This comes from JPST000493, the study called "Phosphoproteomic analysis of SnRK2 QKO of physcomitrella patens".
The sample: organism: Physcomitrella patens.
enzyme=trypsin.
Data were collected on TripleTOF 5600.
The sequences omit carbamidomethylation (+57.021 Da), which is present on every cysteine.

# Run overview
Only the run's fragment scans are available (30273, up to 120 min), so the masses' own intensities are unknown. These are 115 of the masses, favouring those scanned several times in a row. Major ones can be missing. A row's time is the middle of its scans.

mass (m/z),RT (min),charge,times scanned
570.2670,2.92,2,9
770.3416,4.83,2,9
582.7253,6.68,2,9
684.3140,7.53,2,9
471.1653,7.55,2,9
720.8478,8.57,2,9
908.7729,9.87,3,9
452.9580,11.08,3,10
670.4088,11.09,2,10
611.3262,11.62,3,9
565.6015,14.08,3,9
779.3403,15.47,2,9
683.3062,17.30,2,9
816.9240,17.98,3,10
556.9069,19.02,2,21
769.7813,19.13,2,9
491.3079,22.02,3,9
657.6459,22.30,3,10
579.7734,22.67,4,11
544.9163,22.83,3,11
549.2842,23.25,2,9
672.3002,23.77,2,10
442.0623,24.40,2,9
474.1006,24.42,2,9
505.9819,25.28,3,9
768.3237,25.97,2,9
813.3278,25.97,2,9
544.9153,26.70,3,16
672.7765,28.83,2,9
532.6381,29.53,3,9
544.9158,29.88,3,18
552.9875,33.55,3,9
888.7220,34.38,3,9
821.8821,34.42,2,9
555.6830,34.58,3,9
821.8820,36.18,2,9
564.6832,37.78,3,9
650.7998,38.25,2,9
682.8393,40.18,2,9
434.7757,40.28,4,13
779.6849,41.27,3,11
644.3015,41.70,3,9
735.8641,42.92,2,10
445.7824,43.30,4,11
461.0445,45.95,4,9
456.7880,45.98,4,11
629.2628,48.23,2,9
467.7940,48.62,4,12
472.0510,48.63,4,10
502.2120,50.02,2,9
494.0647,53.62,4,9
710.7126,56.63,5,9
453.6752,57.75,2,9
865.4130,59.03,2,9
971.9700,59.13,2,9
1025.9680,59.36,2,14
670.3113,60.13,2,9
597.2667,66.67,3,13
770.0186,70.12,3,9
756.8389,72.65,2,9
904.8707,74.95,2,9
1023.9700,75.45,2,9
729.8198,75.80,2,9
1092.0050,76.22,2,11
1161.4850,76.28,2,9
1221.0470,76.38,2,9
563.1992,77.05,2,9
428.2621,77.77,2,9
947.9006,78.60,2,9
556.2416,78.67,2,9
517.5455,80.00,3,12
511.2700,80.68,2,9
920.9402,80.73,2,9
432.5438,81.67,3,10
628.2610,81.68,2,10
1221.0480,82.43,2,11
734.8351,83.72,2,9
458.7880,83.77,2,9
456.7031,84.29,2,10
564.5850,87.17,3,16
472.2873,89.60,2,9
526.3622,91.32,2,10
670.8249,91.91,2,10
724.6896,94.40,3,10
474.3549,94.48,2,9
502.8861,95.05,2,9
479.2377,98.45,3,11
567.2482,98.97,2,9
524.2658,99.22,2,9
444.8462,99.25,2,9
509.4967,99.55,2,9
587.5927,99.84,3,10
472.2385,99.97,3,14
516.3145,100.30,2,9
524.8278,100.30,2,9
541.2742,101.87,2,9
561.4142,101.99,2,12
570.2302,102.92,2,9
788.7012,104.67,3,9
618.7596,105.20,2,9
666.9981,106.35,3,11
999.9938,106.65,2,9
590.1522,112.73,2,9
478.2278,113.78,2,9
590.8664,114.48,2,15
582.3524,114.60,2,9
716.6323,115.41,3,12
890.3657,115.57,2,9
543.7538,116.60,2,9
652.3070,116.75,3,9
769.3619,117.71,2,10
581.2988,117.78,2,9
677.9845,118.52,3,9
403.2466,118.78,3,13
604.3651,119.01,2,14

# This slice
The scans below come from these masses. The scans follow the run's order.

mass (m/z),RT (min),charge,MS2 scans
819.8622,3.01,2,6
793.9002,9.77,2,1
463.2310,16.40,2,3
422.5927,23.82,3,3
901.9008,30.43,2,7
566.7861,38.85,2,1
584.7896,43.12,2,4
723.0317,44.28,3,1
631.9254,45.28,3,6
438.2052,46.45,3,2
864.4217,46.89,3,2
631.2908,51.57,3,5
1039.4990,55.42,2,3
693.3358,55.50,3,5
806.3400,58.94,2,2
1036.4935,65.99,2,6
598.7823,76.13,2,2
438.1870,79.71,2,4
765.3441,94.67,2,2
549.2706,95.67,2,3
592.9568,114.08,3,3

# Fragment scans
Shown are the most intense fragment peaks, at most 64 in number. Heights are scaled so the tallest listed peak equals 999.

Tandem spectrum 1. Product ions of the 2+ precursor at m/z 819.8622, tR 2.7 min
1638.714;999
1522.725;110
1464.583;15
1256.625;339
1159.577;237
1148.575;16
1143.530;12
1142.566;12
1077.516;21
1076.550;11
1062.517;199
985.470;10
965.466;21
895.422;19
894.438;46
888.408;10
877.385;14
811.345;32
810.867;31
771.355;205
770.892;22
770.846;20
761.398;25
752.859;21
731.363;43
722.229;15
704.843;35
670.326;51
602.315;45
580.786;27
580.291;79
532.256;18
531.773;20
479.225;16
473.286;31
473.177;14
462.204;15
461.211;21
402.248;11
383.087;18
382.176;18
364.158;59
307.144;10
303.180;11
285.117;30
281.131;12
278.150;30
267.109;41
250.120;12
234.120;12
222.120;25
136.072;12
Leading candidate: GGST(+79.97)PPPAYEEAVQR 0.90; alternatively GGS(+79.97)TPPPAYEEAVQR 0.05
The site of the modification is ambiguous.
What each peak is (first sequence):
285.12 → b4-H3PO4
303.18 → y2
382.18 → b5-H3PO4
402.25 → y3
473.18 → int T(+79.97)PPP
473.29 → y4
479.23 → b6-H3PO4
531.77 → y9(2+)
580.29 → y10(2+)
602.32 → y5
670.33 → y12-H3PO4(2+)
731.36 → y6
810.87 → precursor-H2O(2+)
811.35 → precursor-NH3(2+)
894.44 → y7
965.47 → y8
1062.52 → y9
1142.57 → y10-NH3
1159.58 → y10
1256.63 → y11
1464.58 → b14
1638.71 → precursor

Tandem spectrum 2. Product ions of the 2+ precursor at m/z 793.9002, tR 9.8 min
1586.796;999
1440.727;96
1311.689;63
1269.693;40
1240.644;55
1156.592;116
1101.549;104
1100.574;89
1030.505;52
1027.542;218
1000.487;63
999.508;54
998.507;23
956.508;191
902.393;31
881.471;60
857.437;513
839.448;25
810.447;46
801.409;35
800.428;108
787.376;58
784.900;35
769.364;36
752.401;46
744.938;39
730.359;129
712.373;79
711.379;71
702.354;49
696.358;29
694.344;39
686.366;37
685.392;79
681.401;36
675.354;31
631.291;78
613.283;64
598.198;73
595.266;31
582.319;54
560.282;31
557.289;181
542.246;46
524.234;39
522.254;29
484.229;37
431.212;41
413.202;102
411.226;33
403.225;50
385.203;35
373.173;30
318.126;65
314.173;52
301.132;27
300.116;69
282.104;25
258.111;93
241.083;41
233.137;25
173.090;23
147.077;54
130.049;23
Leading candidate: ESTLEAVGDKPLAEQ 0.99
What each peak is:
130.05 → y1-NH3
147.08 → y1
258.11 → y2-H2O
300.12 → b3-H2O
314.17 → int LEA
318.13 → b3
411.23 → int PLAE
413.20 → b4-H2O
431.21 → b4
542.25 → b5-H2O
557.29 → y5
613.28 → b6-H2O
631.29 → b6
685.39 → y6
730.36 → b7
769.36 → b8-H2O
784.90 → precursor-H2O(2+)
787.38 → b8
800.43 → y7
857.44 → y8
902.39 → b9
956.51 → y9
1027.54 → y10
1030.51 → b10
1156.59 → y11
1240.64 → b12
1269.69 → y12
1311.69 → b13
1440.73 → b14
1586.80 → precursor

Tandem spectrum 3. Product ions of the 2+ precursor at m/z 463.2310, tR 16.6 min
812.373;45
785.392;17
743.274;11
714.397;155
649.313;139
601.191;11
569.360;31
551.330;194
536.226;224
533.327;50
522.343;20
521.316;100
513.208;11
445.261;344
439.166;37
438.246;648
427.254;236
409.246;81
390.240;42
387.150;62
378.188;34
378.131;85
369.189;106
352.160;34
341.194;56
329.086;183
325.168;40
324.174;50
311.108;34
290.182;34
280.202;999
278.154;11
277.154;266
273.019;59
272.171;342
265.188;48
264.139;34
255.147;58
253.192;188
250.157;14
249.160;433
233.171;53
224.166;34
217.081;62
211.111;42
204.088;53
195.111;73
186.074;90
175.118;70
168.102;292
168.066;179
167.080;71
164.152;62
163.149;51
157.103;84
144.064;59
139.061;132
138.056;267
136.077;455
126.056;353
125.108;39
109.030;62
Leading candidate: LYLPS(+79.97)PR 0.98
What each peak is:
136.08 → Y immonium
175.12 → y1
249.16 → a2
255.15 → y2-NH3
272.17 → y2
277.15 → b2
341.19 → y3-H3PO4
390.24 → b3
438.25 → y4-H3PO4
439.17 → y3
536.23 → y4
551.33 → y5-H3PO4
649.31 → y5
714.40 → y6-H3PO4
812.37 → y6

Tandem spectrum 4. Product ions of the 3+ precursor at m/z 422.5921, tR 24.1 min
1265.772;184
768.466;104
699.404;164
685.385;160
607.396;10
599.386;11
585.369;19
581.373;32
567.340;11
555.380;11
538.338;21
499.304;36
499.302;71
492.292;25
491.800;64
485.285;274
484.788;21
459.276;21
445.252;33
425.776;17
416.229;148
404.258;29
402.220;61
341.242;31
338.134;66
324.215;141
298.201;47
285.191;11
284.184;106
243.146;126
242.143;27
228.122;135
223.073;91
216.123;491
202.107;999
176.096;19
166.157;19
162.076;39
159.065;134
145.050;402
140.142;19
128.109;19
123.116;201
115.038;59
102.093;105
Leading candidate: unknown

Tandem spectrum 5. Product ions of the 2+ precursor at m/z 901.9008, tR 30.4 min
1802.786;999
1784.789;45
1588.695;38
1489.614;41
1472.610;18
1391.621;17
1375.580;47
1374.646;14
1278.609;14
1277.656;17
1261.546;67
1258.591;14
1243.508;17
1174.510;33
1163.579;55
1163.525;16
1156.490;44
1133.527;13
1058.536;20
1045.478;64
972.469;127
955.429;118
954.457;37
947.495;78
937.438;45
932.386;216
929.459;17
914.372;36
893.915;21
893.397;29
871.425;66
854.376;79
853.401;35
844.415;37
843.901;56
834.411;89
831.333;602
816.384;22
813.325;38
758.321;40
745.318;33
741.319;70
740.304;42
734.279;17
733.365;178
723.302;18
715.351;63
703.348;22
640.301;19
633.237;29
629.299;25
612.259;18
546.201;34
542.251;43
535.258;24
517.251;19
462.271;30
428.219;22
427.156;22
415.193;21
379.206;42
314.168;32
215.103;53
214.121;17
Leading candidate: DVVNNSELTPTSS(+79.97)FGR 0.90; alternatively DVVNNSELTPTS(+79.97)SFGR 0.05
The site of the modification is ambiguous.
What each peak is (first sequence):
215.10 → b2
314.17 → b3
379.21 → y3
415.19 → int VNNS
428.22 → b4
535.26 → y5-H3PO4
542.25 → b5
546.20 → y4
612.26 → b6-NH3
629.30 → b6
633.24 → y5
733.37 → y7-H3PO4
734.28 → y6
741.32 → b7-NH3
745.32 → y13(2+)
758.32 → b7
813.33 → y7-H2O
831.33 → y7
834.41 → y8-H3PO4
853.40 → b8-H2O
854.38 → b8-NH3
871.43 → b8
893.40 → precursor-NH3(2+)
914.37 → y8-H2O
932.39 → y8
947.50 → y9-H3PO4
954.46 → b9-H2O
955.43 → b9-NH3
972.47 → b9
1045.48 → y9
1156.49 → y10-H2O
1163.58 → y11-H3PO4
1174.51 → y10
1261.55 → y11
1375.58 → y12
1472.61 → y13-NH3
1489.61 → y13
1588.70 → y14
1802.79 → precursor

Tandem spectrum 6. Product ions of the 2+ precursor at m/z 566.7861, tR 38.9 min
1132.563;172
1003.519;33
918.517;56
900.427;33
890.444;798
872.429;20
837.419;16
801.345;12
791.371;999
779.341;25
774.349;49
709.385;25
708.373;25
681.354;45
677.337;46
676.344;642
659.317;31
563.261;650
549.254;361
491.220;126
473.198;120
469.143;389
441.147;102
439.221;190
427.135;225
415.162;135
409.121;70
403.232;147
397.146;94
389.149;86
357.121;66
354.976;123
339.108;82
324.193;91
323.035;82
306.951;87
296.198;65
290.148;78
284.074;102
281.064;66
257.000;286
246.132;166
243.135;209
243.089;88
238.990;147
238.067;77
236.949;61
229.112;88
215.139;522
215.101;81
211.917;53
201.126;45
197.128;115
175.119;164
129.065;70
Leading candidate: EIVDLCLDR 0.99
What each peak is:
175.12 → y1
215.10 → int VD
215.14 → a2
243.14 → b2
290.15 → y2
324.19 → b3-H2O
389.15 → int DLC
403.23 → y3
439.22 → b4-H2O
563.26 → y4
659.32 → y5-NH3
676.34 → y5
774.35 → y6-NH3
791.37 → y6
872.43 → y7-H2O
890.44 → y7
1003.52 → y8
1132.56 → precursor

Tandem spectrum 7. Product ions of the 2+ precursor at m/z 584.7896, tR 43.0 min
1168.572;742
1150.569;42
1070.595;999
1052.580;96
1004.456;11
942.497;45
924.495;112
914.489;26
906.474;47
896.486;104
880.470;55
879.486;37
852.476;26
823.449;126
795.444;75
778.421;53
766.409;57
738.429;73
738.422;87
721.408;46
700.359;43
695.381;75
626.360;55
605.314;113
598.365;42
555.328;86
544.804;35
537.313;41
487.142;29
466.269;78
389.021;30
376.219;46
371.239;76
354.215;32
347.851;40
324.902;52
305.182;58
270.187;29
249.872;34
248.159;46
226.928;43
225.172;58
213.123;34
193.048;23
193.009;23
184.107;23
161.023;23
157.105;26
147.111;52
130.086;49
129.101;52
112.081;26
Leading candidate: RLTPSAS(+79.97)AGTK 0.98
What each peak is:
129.10 → y1-H2O
130.09 → y1-NH3
147.11 → y1
248.16 → y2
305.18 → y3
354.22 → b3-NH3
371.24 → b3
376.22 → y4
537.31 → b5-H2O
555.33 → b5
598.37 → a6
626.36 → b6
695.38 → b7-H3PO4
700.36 → y8-H3PO4
766.41 → b8-H3PO4
823.45 → b9-H3PO4
914.49 → y10-H3PO4
924.50 → b10-H3PO4
1004.46 → b10-H2O
1168.57 → precursor

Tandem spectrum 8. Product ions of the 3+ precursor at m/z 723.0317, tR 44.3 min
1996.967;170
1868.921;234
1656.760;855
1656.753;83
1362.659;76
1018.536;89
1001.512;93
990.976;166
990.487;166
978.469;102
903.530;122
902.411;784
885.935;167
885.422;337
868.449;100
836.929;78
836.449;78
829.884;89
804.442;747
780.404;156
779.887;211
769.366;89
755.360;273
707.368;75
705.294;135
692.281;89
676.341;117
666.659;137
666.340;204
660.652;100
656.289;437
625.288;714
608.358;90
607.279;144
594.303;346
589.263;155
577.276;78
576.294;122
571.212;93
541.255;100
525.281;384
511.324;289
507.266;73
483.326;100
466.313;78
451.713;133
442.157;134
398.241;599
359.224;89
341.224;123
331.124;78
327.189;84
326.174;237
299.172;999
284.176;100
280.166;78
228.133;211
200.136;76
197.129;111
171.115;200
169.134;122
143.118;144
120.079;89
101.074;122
Leading candidate: AVQVLPVESQDVPLS(+79.97)PSGHK 0.98
What each peak is:
143.12 → a2
169.13 → int PV-CO
171.12 → b2
197.13 → int PV
228.13 → int VQ
284.18 → y2
299.17 → b3
326.17 → int PVE
331.12 → int SQD
398.24 → b4
451.71 → y8(2+)
507.27 → y5-H2O
511.32 → b5
525.28 → y5
594.30 → y6-H3PO4
656.29 → int PVESQD
692.28 → y6
779.89 → y15-H3PO4(2+)
804.44 → y8-H3PO4
836.45 → y16-H3PO4(2+)
885.42 → y16(2+)
902.41 → y8
990.49 → y18-NH3(2+)
1018.54 → y10-H3PO4
1362.66 → y13-H3PO4
1656.76 → y15
1868.92 → y17
1996.97 → y18

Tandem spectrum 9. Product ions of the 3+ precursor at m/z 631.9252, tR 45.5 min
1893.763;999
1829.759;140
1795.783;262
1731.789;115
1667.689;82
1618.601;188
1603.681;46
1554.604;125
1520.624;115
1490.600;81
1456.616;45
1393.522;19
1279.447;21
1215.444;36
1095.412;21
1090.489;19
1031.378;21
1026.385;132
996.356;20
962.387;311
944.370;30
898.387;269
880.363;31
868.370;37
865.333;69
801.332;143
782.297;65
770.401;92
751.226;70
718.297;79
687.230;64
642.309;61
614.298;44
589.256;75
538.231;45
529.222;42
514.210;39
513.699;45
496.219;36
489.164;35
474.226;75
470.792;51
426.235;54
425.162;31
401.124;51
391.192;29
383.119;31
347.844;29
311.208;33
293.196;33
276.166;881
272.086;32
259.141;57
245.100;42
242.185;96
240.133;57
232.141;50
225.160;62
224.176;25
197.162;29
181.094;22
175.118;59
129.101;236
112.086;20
Leading candidate: KLS(+79.97)DSEKPM(+15.99)EDM(+15.99)DTR 0.85; alternatively KLSDS(+79.97)EKPM(+15.99)EDM(+15.99)DTR 0.15
The site of the modification is ambiguous.
What each peak is (first sequence):
112.09 → R-NH3 immonium
175.12 → y1
224.18 → b2-H2O
225.16 → b2-NH3
242.19 → b2
259.14 → y2-NH3
276.17 → y2
311.21 → b3-H3PO4
391.19 → y3
426.24 → b4-H3PO4
474.23 → y4-CH4SO
489.16 → int PM(+15.99)ED
513.70 → y8(2+)
538.23 → y4
589.26 → y5-CH4SO
642.31 → b6-H3PO4
718.30 → y6-CH4SO
751.23 → int PM(+15.99)EDM(+15.99)D
770.40 → b7-H3PO4
782.30 → y6
865.33 → y7-CH4SO
868.37 → b7
962.39 → y8-CH4SO
1026.39 → y8
1520.62 → b13-H3PO4
1554.60 → y13-H3PO4
1618.60 → b13
1667.69 → y14-H3PO4
1893.76 → precursor

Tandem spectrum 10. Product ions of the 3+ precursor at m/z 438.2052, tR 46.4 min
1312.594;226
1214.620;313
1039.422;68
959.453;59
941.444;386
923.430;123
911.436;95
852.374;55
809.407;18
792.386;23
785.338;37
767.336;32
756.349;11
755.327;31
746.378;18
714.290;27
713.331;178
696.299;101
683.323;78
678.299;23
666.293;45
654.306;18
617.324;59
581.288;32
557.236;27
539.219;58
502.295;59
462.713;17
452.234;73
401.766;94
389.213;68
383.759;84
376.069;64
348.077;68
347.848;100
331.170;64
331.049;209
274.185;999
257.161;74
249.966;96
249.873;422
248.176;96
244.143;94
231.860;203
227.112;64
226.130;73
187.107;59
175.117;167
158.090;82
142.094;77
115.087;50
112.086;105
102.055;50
Leading candidate: RS(+79.97)SREDLDVR 0.55; alternatively RSS(+79.97)REDLDVR 0.45
The site of the modification is ambiguous.
What each peak is (first sequence):
102.06 → E immonium
112.09 → R-NH3 immonium
158.09 → y1-NH3
175.12 → y1
226.13 → b2-H3PO4
257.16 → y2-NH3
274.19 → y2
389.21 → y3
502.30 → y4
617.32 → y5
713.33 → b6-H3PO4
746.38 → y6
941.44 → b8-H3PO4
1039.42 → b8
1312.59 → precursor

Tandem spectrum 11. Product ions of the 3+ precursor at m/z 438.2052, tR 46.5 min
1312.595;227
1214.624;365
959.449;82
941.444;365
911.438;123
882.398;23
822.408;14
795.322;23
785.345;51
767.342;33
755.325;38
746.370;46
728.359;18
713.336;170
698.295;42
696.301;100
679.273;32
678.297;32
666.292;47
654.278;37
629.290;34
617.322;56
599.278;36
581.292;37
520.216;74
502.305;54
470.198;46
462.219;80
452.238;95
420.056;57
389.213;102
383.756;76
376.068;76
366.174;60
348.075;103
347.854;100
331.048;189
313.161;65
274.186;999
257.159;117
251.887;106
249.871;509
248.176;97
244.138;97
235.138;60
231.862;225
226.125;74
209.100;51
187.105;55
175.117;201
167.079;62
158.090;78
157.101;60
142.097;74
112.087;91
Leading candidate: RSS(+79.97)REDLDVR 0.75; alternatively RS(+79.97)SREDLDVR 0.20
The site of the modification is ambiguous.
What each peak is (first sequence):
112.09 → R-NH3 immonium
158.09 → y1-NH3
175.12 → y1
235.14 → b4-H3PO4(2+)
244.14 → b2
257.16 → y2-NH3
274.19 → y2
313.16 → b3-H3PO4
389.21 → y3
502.31 → y4
520.22 → b8(2+)
617.32 → y5
713.34 → b6-H3PO4
728.36 → y6-H2O
746.37 → y6
941.44 → b8-H3PO4
1312.60 → precursor

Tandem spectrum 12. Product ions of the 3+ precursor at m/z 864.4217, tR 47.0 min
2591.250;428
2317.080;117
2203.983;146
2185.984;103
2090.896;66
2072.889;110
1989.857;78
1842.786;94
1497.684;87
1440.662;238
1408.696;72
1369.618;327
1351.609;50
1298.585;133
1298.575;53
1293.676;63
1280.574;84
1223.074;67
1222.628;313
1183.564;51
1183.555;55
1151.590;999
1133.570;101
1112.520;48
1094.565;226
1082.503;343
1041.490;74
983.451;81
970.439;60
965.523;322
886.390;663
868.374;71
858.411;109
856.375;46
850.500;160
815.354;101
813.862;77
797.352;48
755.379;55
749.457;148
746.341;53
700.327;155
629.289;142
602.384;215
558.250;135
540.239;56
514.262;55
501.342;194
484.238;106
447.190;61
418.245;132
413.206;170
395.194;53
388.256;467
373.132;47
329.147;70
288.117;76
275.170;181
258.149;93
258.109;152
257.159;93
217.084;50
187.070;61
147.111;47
Leading candidate: DAAAGKGEDAPVTDAAGEDTFTIIQK 0.99
What each peak is:
147.11 → y1
187.07 → b2
257.16 → y2-H2O
258.11 → b3
258.15 → y2-NH3
275.17 → y2
288.12 → int TDA
329.15 → b4
373.13 → int GEDA
388.26 → y3
484.24 → int PVTDA
501.34 → y4
514.26 → b6
602.38 → y5
700.33 → b8
749.46 → y6
755.38 → y14(2+)
797.35 → b9-H2O
813.86 → b18(2+)
815.35 → b9
850.50 → y7
858.41 → precursor-H2O(3+)
868.37 → b10-H2O
886.39 → b10
965.52 → y8
983.45 → b11
1082.50 → b12
1094.57 → y9
1133.57 → y10-H2O
1151.59 → y10
1183.56 → b13
1222.63 → y11
1223.07 → b25(2+)
1280.57 → b14-H2O
1293.68 → y12
1298.59 → b14
1351.61 → b15-H2O
1369.62 → b15
1408.70 → y13
1440.66 → b16
1497.68 → b17
1842.79 → b20
1989.86 → b21
2072.89 → b22-H2O
2090.90 → b22
2185.98 → b23-H2O
2203.98 → b23
2317.08 → b24
2591.25 → precursor

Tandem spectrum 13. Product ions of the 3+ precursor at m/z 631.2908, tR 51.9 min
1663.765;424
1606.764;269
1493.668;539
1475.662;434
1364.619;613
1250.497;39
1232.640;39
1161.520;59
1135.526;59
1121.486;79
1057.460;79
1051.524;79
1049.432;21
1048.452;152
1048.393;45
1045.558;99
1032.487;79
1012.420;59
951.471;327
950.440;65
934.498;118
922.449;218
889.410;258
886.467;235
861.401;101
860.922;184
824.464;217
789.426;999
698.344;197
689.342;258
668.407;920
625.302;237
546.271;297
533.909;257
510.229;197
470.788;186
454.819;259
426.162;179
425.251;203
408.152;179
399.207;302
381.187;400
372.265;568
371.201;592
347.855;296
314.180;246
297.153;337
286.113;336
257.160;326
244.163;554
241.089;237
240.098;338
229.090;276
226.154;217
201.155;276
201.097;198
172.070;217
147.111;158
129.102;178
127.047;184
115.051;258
Leading candidate: GGGGGLEGEQQSS(+79.97)PAQKPK 0.90; alternatively GGGGGLEGEQQS(+79.97)SPAQKPK 0.05
The site of the modification is ambiguous.
What each peak is (first sequence):
115.05 → b2
129.10 → y1-H2O
147.11 → y1
172.07 → b3
201.10 → a4
226.15 → y2-H2O
229.09 → b4
244.16 → y2
257.16 → int QK
286.11 → b5
297.15 → int PAQ
372.27 → y3
381.19 → b6-H2O
425.25 → int PAQK
510.23 → b7-H2O
668.41 → y6
698.34 → y13-H3PO4(2+)
824.46 → y8-H3PO4
889.41 → y17(2+)
922.45 → y8
1032.49 → y9-H2O
1057.46 → b12
1161.52 → y10-NH3
1364.62 → y12
1475.66 → y13-H2O
1493.67 → y13
1606.76 → y14
1663.77 → y15

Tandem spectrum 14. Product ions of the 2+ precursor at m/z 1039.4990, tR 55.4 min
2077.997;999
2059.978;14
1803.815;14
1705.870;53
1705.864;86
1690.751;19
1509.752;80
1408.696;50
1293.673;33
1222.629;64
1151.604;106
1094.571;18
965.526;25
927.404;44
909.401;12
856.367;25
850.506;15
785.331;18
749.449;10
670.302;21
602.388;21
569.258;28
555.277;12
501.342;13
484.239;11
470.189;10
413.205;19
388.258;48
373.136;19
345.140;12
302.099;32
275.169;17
Relative to scan 12, the neutral mass is about 513.26 Da lighter. Recurring here: that scan's y6, y7, y8, y9, y10, y11, y12 and y13. Shifted by that mass: that scan's b9 to 302.10 (b3 here), b10 to 373.14 (b4 here), b11 to 470.19 (b5 here), b13 to 670.30 (b7 here), b14 to 785.33 (b8 here).
Leading candidate: GEDAPVTDAAGEDTFTIIQK 0.99
What each peak is:
275.17 → y2
302.10 → b3
345.14 → a4
373.14 → b4
388.26 → y3
413.21 → int PVTD
470.19 → b5
484.24 → int PVTDA
501.34 → y4
555.28 → int PVTDAA
569.26 → b6
602.39 → y5
670.30 → b7
749.45 → y6
785.33 → b8
850.51 → y7
856.37 → b9
909.40 → b10-H2O
927.40 → b10
965.53 → y8
1094.57 → y9
1151.60 → y10
1222.63 → y11
1293.67 → y12
1408.70 → y13
1509.75 → y14
1690.75 → b17
1705.86 → y16
1803.82 → b18
2078.00 → precursor

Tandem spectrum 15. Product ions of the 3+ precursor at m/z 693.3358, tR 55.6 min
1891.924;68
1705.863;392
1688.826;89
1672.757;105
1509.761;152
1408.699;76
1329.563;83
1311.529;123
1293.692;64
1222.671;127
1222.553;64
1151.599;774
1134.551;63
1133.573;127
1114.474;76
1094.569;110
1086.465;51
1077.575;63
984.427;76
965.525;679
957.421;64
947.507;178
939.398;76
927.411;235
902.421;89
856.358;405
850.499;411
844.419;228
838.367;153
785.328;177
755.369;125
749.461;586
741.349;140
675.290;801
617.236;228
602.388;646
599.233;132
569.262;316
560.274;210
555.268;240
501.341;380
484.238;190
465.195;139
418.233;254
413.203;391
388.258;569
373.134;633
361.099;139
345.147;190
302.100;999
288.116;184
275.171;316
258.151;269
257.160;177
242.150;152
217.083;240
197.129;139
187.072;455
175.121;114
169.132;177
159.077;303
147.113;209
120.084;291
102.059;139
The same neutral mass as scan 14, in a different charge state and at about the same time. Shared peaks include scan 14's y7, y8, y9, y10, y12, y13, y14 and y16.
Leading candidate: GEDAPVTDAAGEDTFTIIQK 0.99
What each peak is:
120.08 → F immonium
147.11 → y1
159.08 → a2
169.13 → int PV-CO
187.07 → b2
197.13 → int PV
217.08 → int TD
242.15 → int IQ
257.16 → y2-H2O
275.17 → y2
302.10 → b3
373.13 → b4
388.26 → y3
413.20 → int PVTD
465.20 → int DTFT
484.24 → int PVTDA
501.34 → y4
569.26 → b6
602.39 → y5
749.46 → y6
755.37 → y14(2+)
785.33 → b8
838.37 → b9-H2O
844.42 → y16-H2O(2+)
850.50 → y7
856.36 → b9
927.41 → b10
947.51 → y8-H2O
965.53 → y8
984.43 → b11
1094.57 → y9
1133.57 → y10-H2O
1134.55 → y10-NH3
1151.60 → y10
1293.69 → y12
1311.53 → b14-H2O
1329.56 → b14
1408.70 → y13
1509.76 → y14
1672.76 → b17-H2O
1688.83 → y16-NH3
1705.86 → y16
1891.92 → y18

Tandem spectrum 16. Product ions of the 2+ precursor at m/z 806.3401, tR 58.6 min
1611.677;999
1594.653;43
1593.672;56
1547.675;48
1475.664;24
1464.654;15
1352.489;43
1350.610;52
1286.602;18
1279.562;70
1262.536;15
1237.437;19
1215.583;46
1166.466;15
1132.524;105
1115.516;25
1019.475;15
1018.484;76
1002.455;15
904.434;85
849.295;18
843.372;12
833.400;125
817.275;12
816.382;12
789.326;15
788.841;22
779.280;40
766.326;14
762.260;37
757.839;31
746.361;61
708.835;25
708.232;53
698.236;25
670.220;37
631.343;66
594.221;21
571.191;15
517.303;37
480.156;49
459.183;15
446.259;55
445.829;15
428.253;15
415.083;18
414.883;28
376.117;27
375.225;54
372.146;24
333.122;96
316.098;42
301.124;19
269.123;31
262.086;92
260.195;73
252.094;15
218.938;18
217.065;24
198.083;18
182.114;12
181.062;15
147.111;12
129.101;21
Leading candidate: M(+15.99)NAM(+15.99)NNASDNAADLK 0.99
What each peak is:
129.10 → y1-H2O
147.11 → y1
260.20 → y2
262.09 → b2
269.12 → b3-CH4SO
316.10 → b3-NH3
333.12 → b3
375.23 → y3
428.25 → y4-H2O
446.26 → y4
480.16 → b4
517.30 → y5
631.34 → y6
708.23 → b6
746.36 → y7
762.26 → b7-NH3
779.28 → b7
816.38 → y8-NH3
833.40 → y8
849.30 → b8-NH3
904.43 → y9
1018.48 → y10
1115.52 → y11-NH3
1132.52 → y11
1237.44 → b12
1262.54 → y12-NH3
1279.56 → y12
1286.60 → y13-CH4SO
1350.61 → y13
1352.49 → b13
1464.65 → y14
1611.68 → precursor

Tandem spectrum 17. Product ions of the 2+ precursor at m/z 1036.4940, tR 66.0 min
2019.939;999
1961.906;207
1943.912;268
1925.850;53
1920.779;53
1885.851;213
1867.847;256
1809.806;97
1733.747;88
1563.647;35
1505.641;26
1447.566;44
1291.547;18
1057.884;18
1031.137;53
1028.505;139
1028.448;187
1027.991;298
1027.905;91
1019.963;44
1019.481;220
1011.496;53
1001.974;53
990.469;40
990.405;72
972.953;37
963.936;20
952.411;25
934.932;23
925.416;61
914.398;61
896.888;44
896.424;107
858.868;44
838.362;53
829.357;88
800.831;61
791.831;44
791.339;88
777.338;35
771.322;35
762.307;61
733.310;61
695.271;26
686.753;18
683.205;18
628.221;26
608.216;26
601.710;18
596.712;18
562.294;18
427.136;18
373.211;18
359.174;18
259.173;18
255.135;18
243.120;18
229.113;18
Leading candidate: no peptide assigned

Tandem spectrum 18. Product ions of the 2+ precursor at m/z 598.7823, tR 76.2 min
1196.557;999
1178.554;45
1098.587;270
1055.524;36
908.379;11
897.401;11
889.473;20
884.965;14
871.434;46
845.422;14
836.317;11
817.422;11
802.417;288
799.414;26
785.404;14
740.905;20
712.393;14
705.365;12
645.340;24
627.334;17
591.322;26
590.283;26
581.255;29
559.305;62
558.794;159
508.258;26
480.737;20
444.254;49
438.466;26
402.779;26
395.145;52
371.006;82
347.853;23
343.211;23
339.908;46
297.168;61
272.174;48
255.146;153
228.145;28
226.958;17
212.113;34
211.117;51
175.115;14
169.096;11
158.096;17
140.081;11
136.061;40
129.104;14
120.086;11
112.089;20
Leading candidate: ARS(+79.97)PNFTAPR 0.99
What each peak is:
211.12 → b2-NH3
228.15 → b2
255.15 → y2-NH3
272.17 → y2
297.17 → b3-H3PO4
343.21 → y3
395.15 → b3
444.25 → y4
508.26 → b5-H3PO4
591.32 → y5
705.37 → y6
802.42 → y7
871.43 → y8-H3PO4
1196.56 → precursor

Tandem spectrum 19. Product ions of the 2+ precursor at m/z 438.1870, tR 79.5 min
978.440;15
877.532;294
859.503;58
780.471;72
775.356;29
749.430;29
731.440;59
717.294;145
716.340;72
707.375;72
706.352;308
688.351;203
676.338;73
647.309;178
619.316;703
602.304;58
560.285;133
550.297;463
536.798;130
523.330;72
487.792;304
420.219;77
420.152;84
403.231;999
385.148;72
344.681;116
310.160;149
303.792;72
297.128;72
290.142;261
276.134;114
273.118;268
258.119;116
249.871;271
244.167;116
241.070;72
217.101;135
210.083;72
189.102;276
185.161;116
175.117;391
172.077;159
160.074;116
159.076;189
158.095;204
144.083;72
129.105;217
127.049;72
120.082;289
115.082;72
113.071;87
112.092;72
Leading candidate: ASS(+79.97)FIDR 0.99
What each peak is:
120.08 → F immonium
158.10 → y1-NH3
159.08 → b2
175.12 → y1
273.12 → y2-NH3
290.14 → y2
310.16 → y5-H3PO4(2+)
403.23 → y3
550.30 → y4
619.32 → y5-H3PO4
706.35 → y6-H3PO4
717.29 → y5

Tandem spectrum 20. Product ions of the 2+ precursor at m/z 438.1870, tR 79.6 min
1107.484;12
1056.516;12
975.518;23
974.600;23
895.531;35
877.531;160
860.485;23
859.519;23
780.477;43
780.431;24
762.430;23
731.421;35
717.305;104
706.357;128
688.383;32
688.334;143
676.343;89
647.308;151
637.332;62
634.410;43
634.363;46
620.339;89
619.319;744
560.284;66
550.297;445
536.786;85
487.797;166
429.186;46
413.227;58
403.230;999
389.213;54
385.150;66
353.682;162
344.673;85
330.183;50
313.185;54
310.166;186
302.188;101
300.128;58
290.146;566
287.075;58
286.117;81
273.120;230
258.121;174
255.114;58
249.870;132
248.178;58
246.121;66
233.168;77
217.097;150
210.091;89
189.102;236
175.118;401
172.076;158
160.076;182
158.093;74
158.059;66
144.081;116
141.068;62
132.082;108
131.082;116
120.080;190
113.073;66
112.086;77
Same precursor as scan 19 and at about the same time. Shared peaks include that scan's y1, y2, y3, y4 and y5.
Leading candidate: ASS(+79.97)FIDR 0.80; alternatively AS(+79.97)SFIDR 0.20
The site of the modification is ambiguous.
What each peak is (first sequence):
112.09 → R-NH3 immonium
120.08 → F immonium
131.08 → a2
141.07 → b2-H2O
158.09 → y1-NH3
175.12 → y1
273.12 → y2-NH3
290.15 → y2
310.17 → y5-H3PO4(2+)
353.68 → y6-H3PO4(2+)
403.23 → y3
429.19 → precursor-H2O(2+)
550.30 → y4
619.32 → y5-H3PO4
706.36 → y6-H3PO4
717.31 → y5

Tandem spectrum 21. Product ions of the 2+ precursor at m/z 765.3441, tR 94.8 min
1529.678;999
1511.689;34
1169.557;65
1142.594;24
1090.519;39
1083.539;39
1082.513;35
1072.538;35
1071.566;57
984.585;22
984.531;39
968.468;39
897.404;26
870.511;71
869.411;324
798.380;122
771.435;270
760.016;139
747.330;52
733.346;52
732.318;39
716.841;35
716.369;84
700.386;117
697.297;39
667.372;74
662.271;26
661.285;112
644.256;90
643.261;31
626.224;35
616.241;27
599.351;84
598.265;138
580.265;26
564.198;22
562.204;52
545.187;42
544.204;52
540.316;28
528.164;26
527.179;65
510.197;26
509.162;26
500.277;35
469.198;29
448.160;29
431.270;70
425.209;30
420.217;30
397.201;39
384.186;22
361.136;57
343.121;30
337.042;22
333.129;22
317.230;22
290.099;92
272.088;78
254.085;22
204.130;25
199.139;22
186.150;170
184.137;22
Leading candidate: SSDASNVATVS(+79.97)GGIGK 0.99
What each peak is:
204.13 → y2
272.09 → b3-H2O
290.10 → b3
343.12 → b4-H2O
361.14 → b4
448.16 → b5
500.28 → y6-H3PO4
544.20 → b6-H2O
545.19 → b6-NH3
562.20 → b6
598.27 → y6
599.35 → y7-H3PO4
643.26 → b7-H2O
644.26 → b7-NH3
661.29 → b7
700.39 → y8-H3PO4
716.37 → precursor-H3PO4(2+)
732.32 → b8
771.44 → y9-H3PO4
798.38 → y8
869.41 → y9
870.51 → y10-H3PO4
968.47 → y10
984.53 → y11-H3PO4
1071.57 → y12-H3PO4
1082.51 → y11
1142.59 → y13-H3PO4
1169.56 → y12
1529.68 → precursor

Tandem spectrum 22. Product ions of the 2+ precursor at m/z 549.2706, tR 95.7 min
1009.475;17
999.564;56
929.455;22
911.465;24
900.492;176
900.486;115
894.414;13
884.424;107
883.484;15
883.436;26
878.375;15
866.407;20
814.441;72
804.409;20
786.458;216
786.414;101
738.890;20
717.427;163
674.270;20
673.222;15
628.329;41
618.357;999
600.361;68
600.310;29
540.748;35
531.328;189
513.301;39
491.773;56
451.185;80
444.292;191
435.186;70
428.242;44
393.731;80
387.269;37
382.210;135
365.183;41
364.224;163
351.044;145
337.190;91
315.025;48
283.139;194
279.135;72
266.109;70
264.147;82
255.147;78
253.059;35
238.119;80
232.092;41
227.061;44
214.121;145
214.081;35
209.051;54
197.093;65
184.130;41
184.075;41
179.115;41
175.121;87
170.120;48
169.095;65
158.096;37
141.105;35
Leading candidate: VNS(+79.97)VSSGLVR 0.99
What each peak is:
175.12 → y1
197.09 → b2-NH3
214.08 → int SSG-H2O
214.12 → b2
232.09 → int SSG
283.14 → b3-H3PO4
382.21 → b4-H3PO4
387.27 → y3
393.73 → y8-H3PO4(2+)
444.29 → y4
531.33 → y5
540.75 → precursor-NH3(2+)
618.36 → y6
717.43 → y7
786.46 → y8-H3PO4
866.41 → y8-H2O
884.42 → y8
900.49 → y9-H3PO4

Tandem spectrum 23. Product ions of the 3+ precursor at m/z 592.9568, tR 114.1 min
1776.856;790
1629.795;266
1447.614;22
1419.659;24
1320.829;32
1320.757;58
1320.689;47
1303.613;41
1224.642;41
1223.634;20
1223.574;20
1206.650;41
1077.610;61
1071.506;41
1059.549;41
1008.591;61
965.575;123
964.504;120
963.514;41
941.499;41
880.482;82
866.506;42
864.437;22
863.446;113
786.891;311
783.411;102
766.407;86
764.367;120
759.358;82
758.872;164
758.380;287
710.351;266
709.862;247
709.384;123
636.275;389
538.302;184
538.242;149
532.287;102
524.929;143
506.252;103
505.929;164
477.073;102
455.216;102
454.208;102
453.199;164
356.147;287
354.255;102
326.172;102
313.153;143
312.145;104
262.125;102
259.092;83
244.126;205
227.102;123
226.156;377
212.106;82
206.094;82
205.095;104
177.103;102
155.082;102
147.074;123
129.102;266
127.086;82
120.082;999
Leading candidate: FGGPPEEVTVKPKS(+79.97)PQ 0.99
What each peak is:
120.08 → F immonium
127.09 → int GP-CO
147.07 → y1
155.08 → int GP
177.10 → a2
205.10 → b2
226.16 → int KP
227.10 → y2-NH3
244.13 → y2
259.09 → int EE
313.15 → y3-H3PO4
356.15 → int PEE
453.20 → int PPEE
455.22 → int PEEV
524.93 → y14(3+)
532.29 → y9(2+)
538.30 → y5-H3PO4
636.28 → y5
709.38 → y13-H3PO4(2+)
709.86 → y12(2+)
758.38 → y13(2+)
758.87 → b14-NH3(2+)
764.37 → y6
766.41 → y15-H3PO4(2+)
786.89 → y14(2+)
863.45 → y7
866.51 → y8-H3PO4
964.50 → y8
965.58 → y9-H3PO4
1303.61 → y11-H2O
1320.69 → y12-H3PO4
1629.80 → y15
1776.86 → precursor

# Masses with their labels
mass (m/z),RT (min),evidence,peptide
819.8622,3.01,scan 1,GGST(+79.97)PPPAYEEAVQR (site uncertain)
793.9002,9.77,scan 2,ESTLEAVGDKPLAEQ
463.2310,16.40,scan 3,LYLPS(+79.97)PR
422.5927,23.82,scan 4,no label
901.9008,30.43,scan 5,DVVNNSELTPTSS(+79.97)FGR (site uncertain)
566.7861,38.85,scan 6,EIVDLCLDR
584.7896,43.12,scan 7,RLTPSAS(+79.97)AGTK
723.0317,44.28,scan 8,AVQVLPVESQDVPLS(+79.97)PSGHK
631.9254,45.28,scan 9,KLS(+79.97)DSEKPM(+15.99)EDM(+15.99)DTR (site uncertain)
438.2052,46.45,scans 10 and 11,RSS(+79.97)REDLDVR (site uncertain)
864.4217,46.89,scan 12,DAAAGKGEDAPVTDAAGEDTFTIIQK
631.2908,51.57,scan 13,GGGGGLEGEQQSS(+79.97)PAQKPK (site uncertain)
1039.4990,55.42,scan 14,GEDAPVTDAAGEDTFTIIQK
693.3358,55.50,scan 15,GEDAPVTDAAGEDTFTIIQK
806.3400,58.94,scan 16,M(+15.99)NAM(+15.99)NNASDNAADLK
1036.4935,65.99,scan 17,no label
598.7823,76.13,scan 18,ARS(+79.97)PNFTAPR
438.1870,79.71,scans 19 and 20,ASS(+79.97)FIDR
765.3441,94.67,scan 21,SSDASNVATVS(+79.97)GGIGK
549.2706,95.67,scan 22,VNS(+79.97)VSSGLVR
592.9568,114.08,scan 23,FGGPPEEVTVKPKS(+79.97)PQ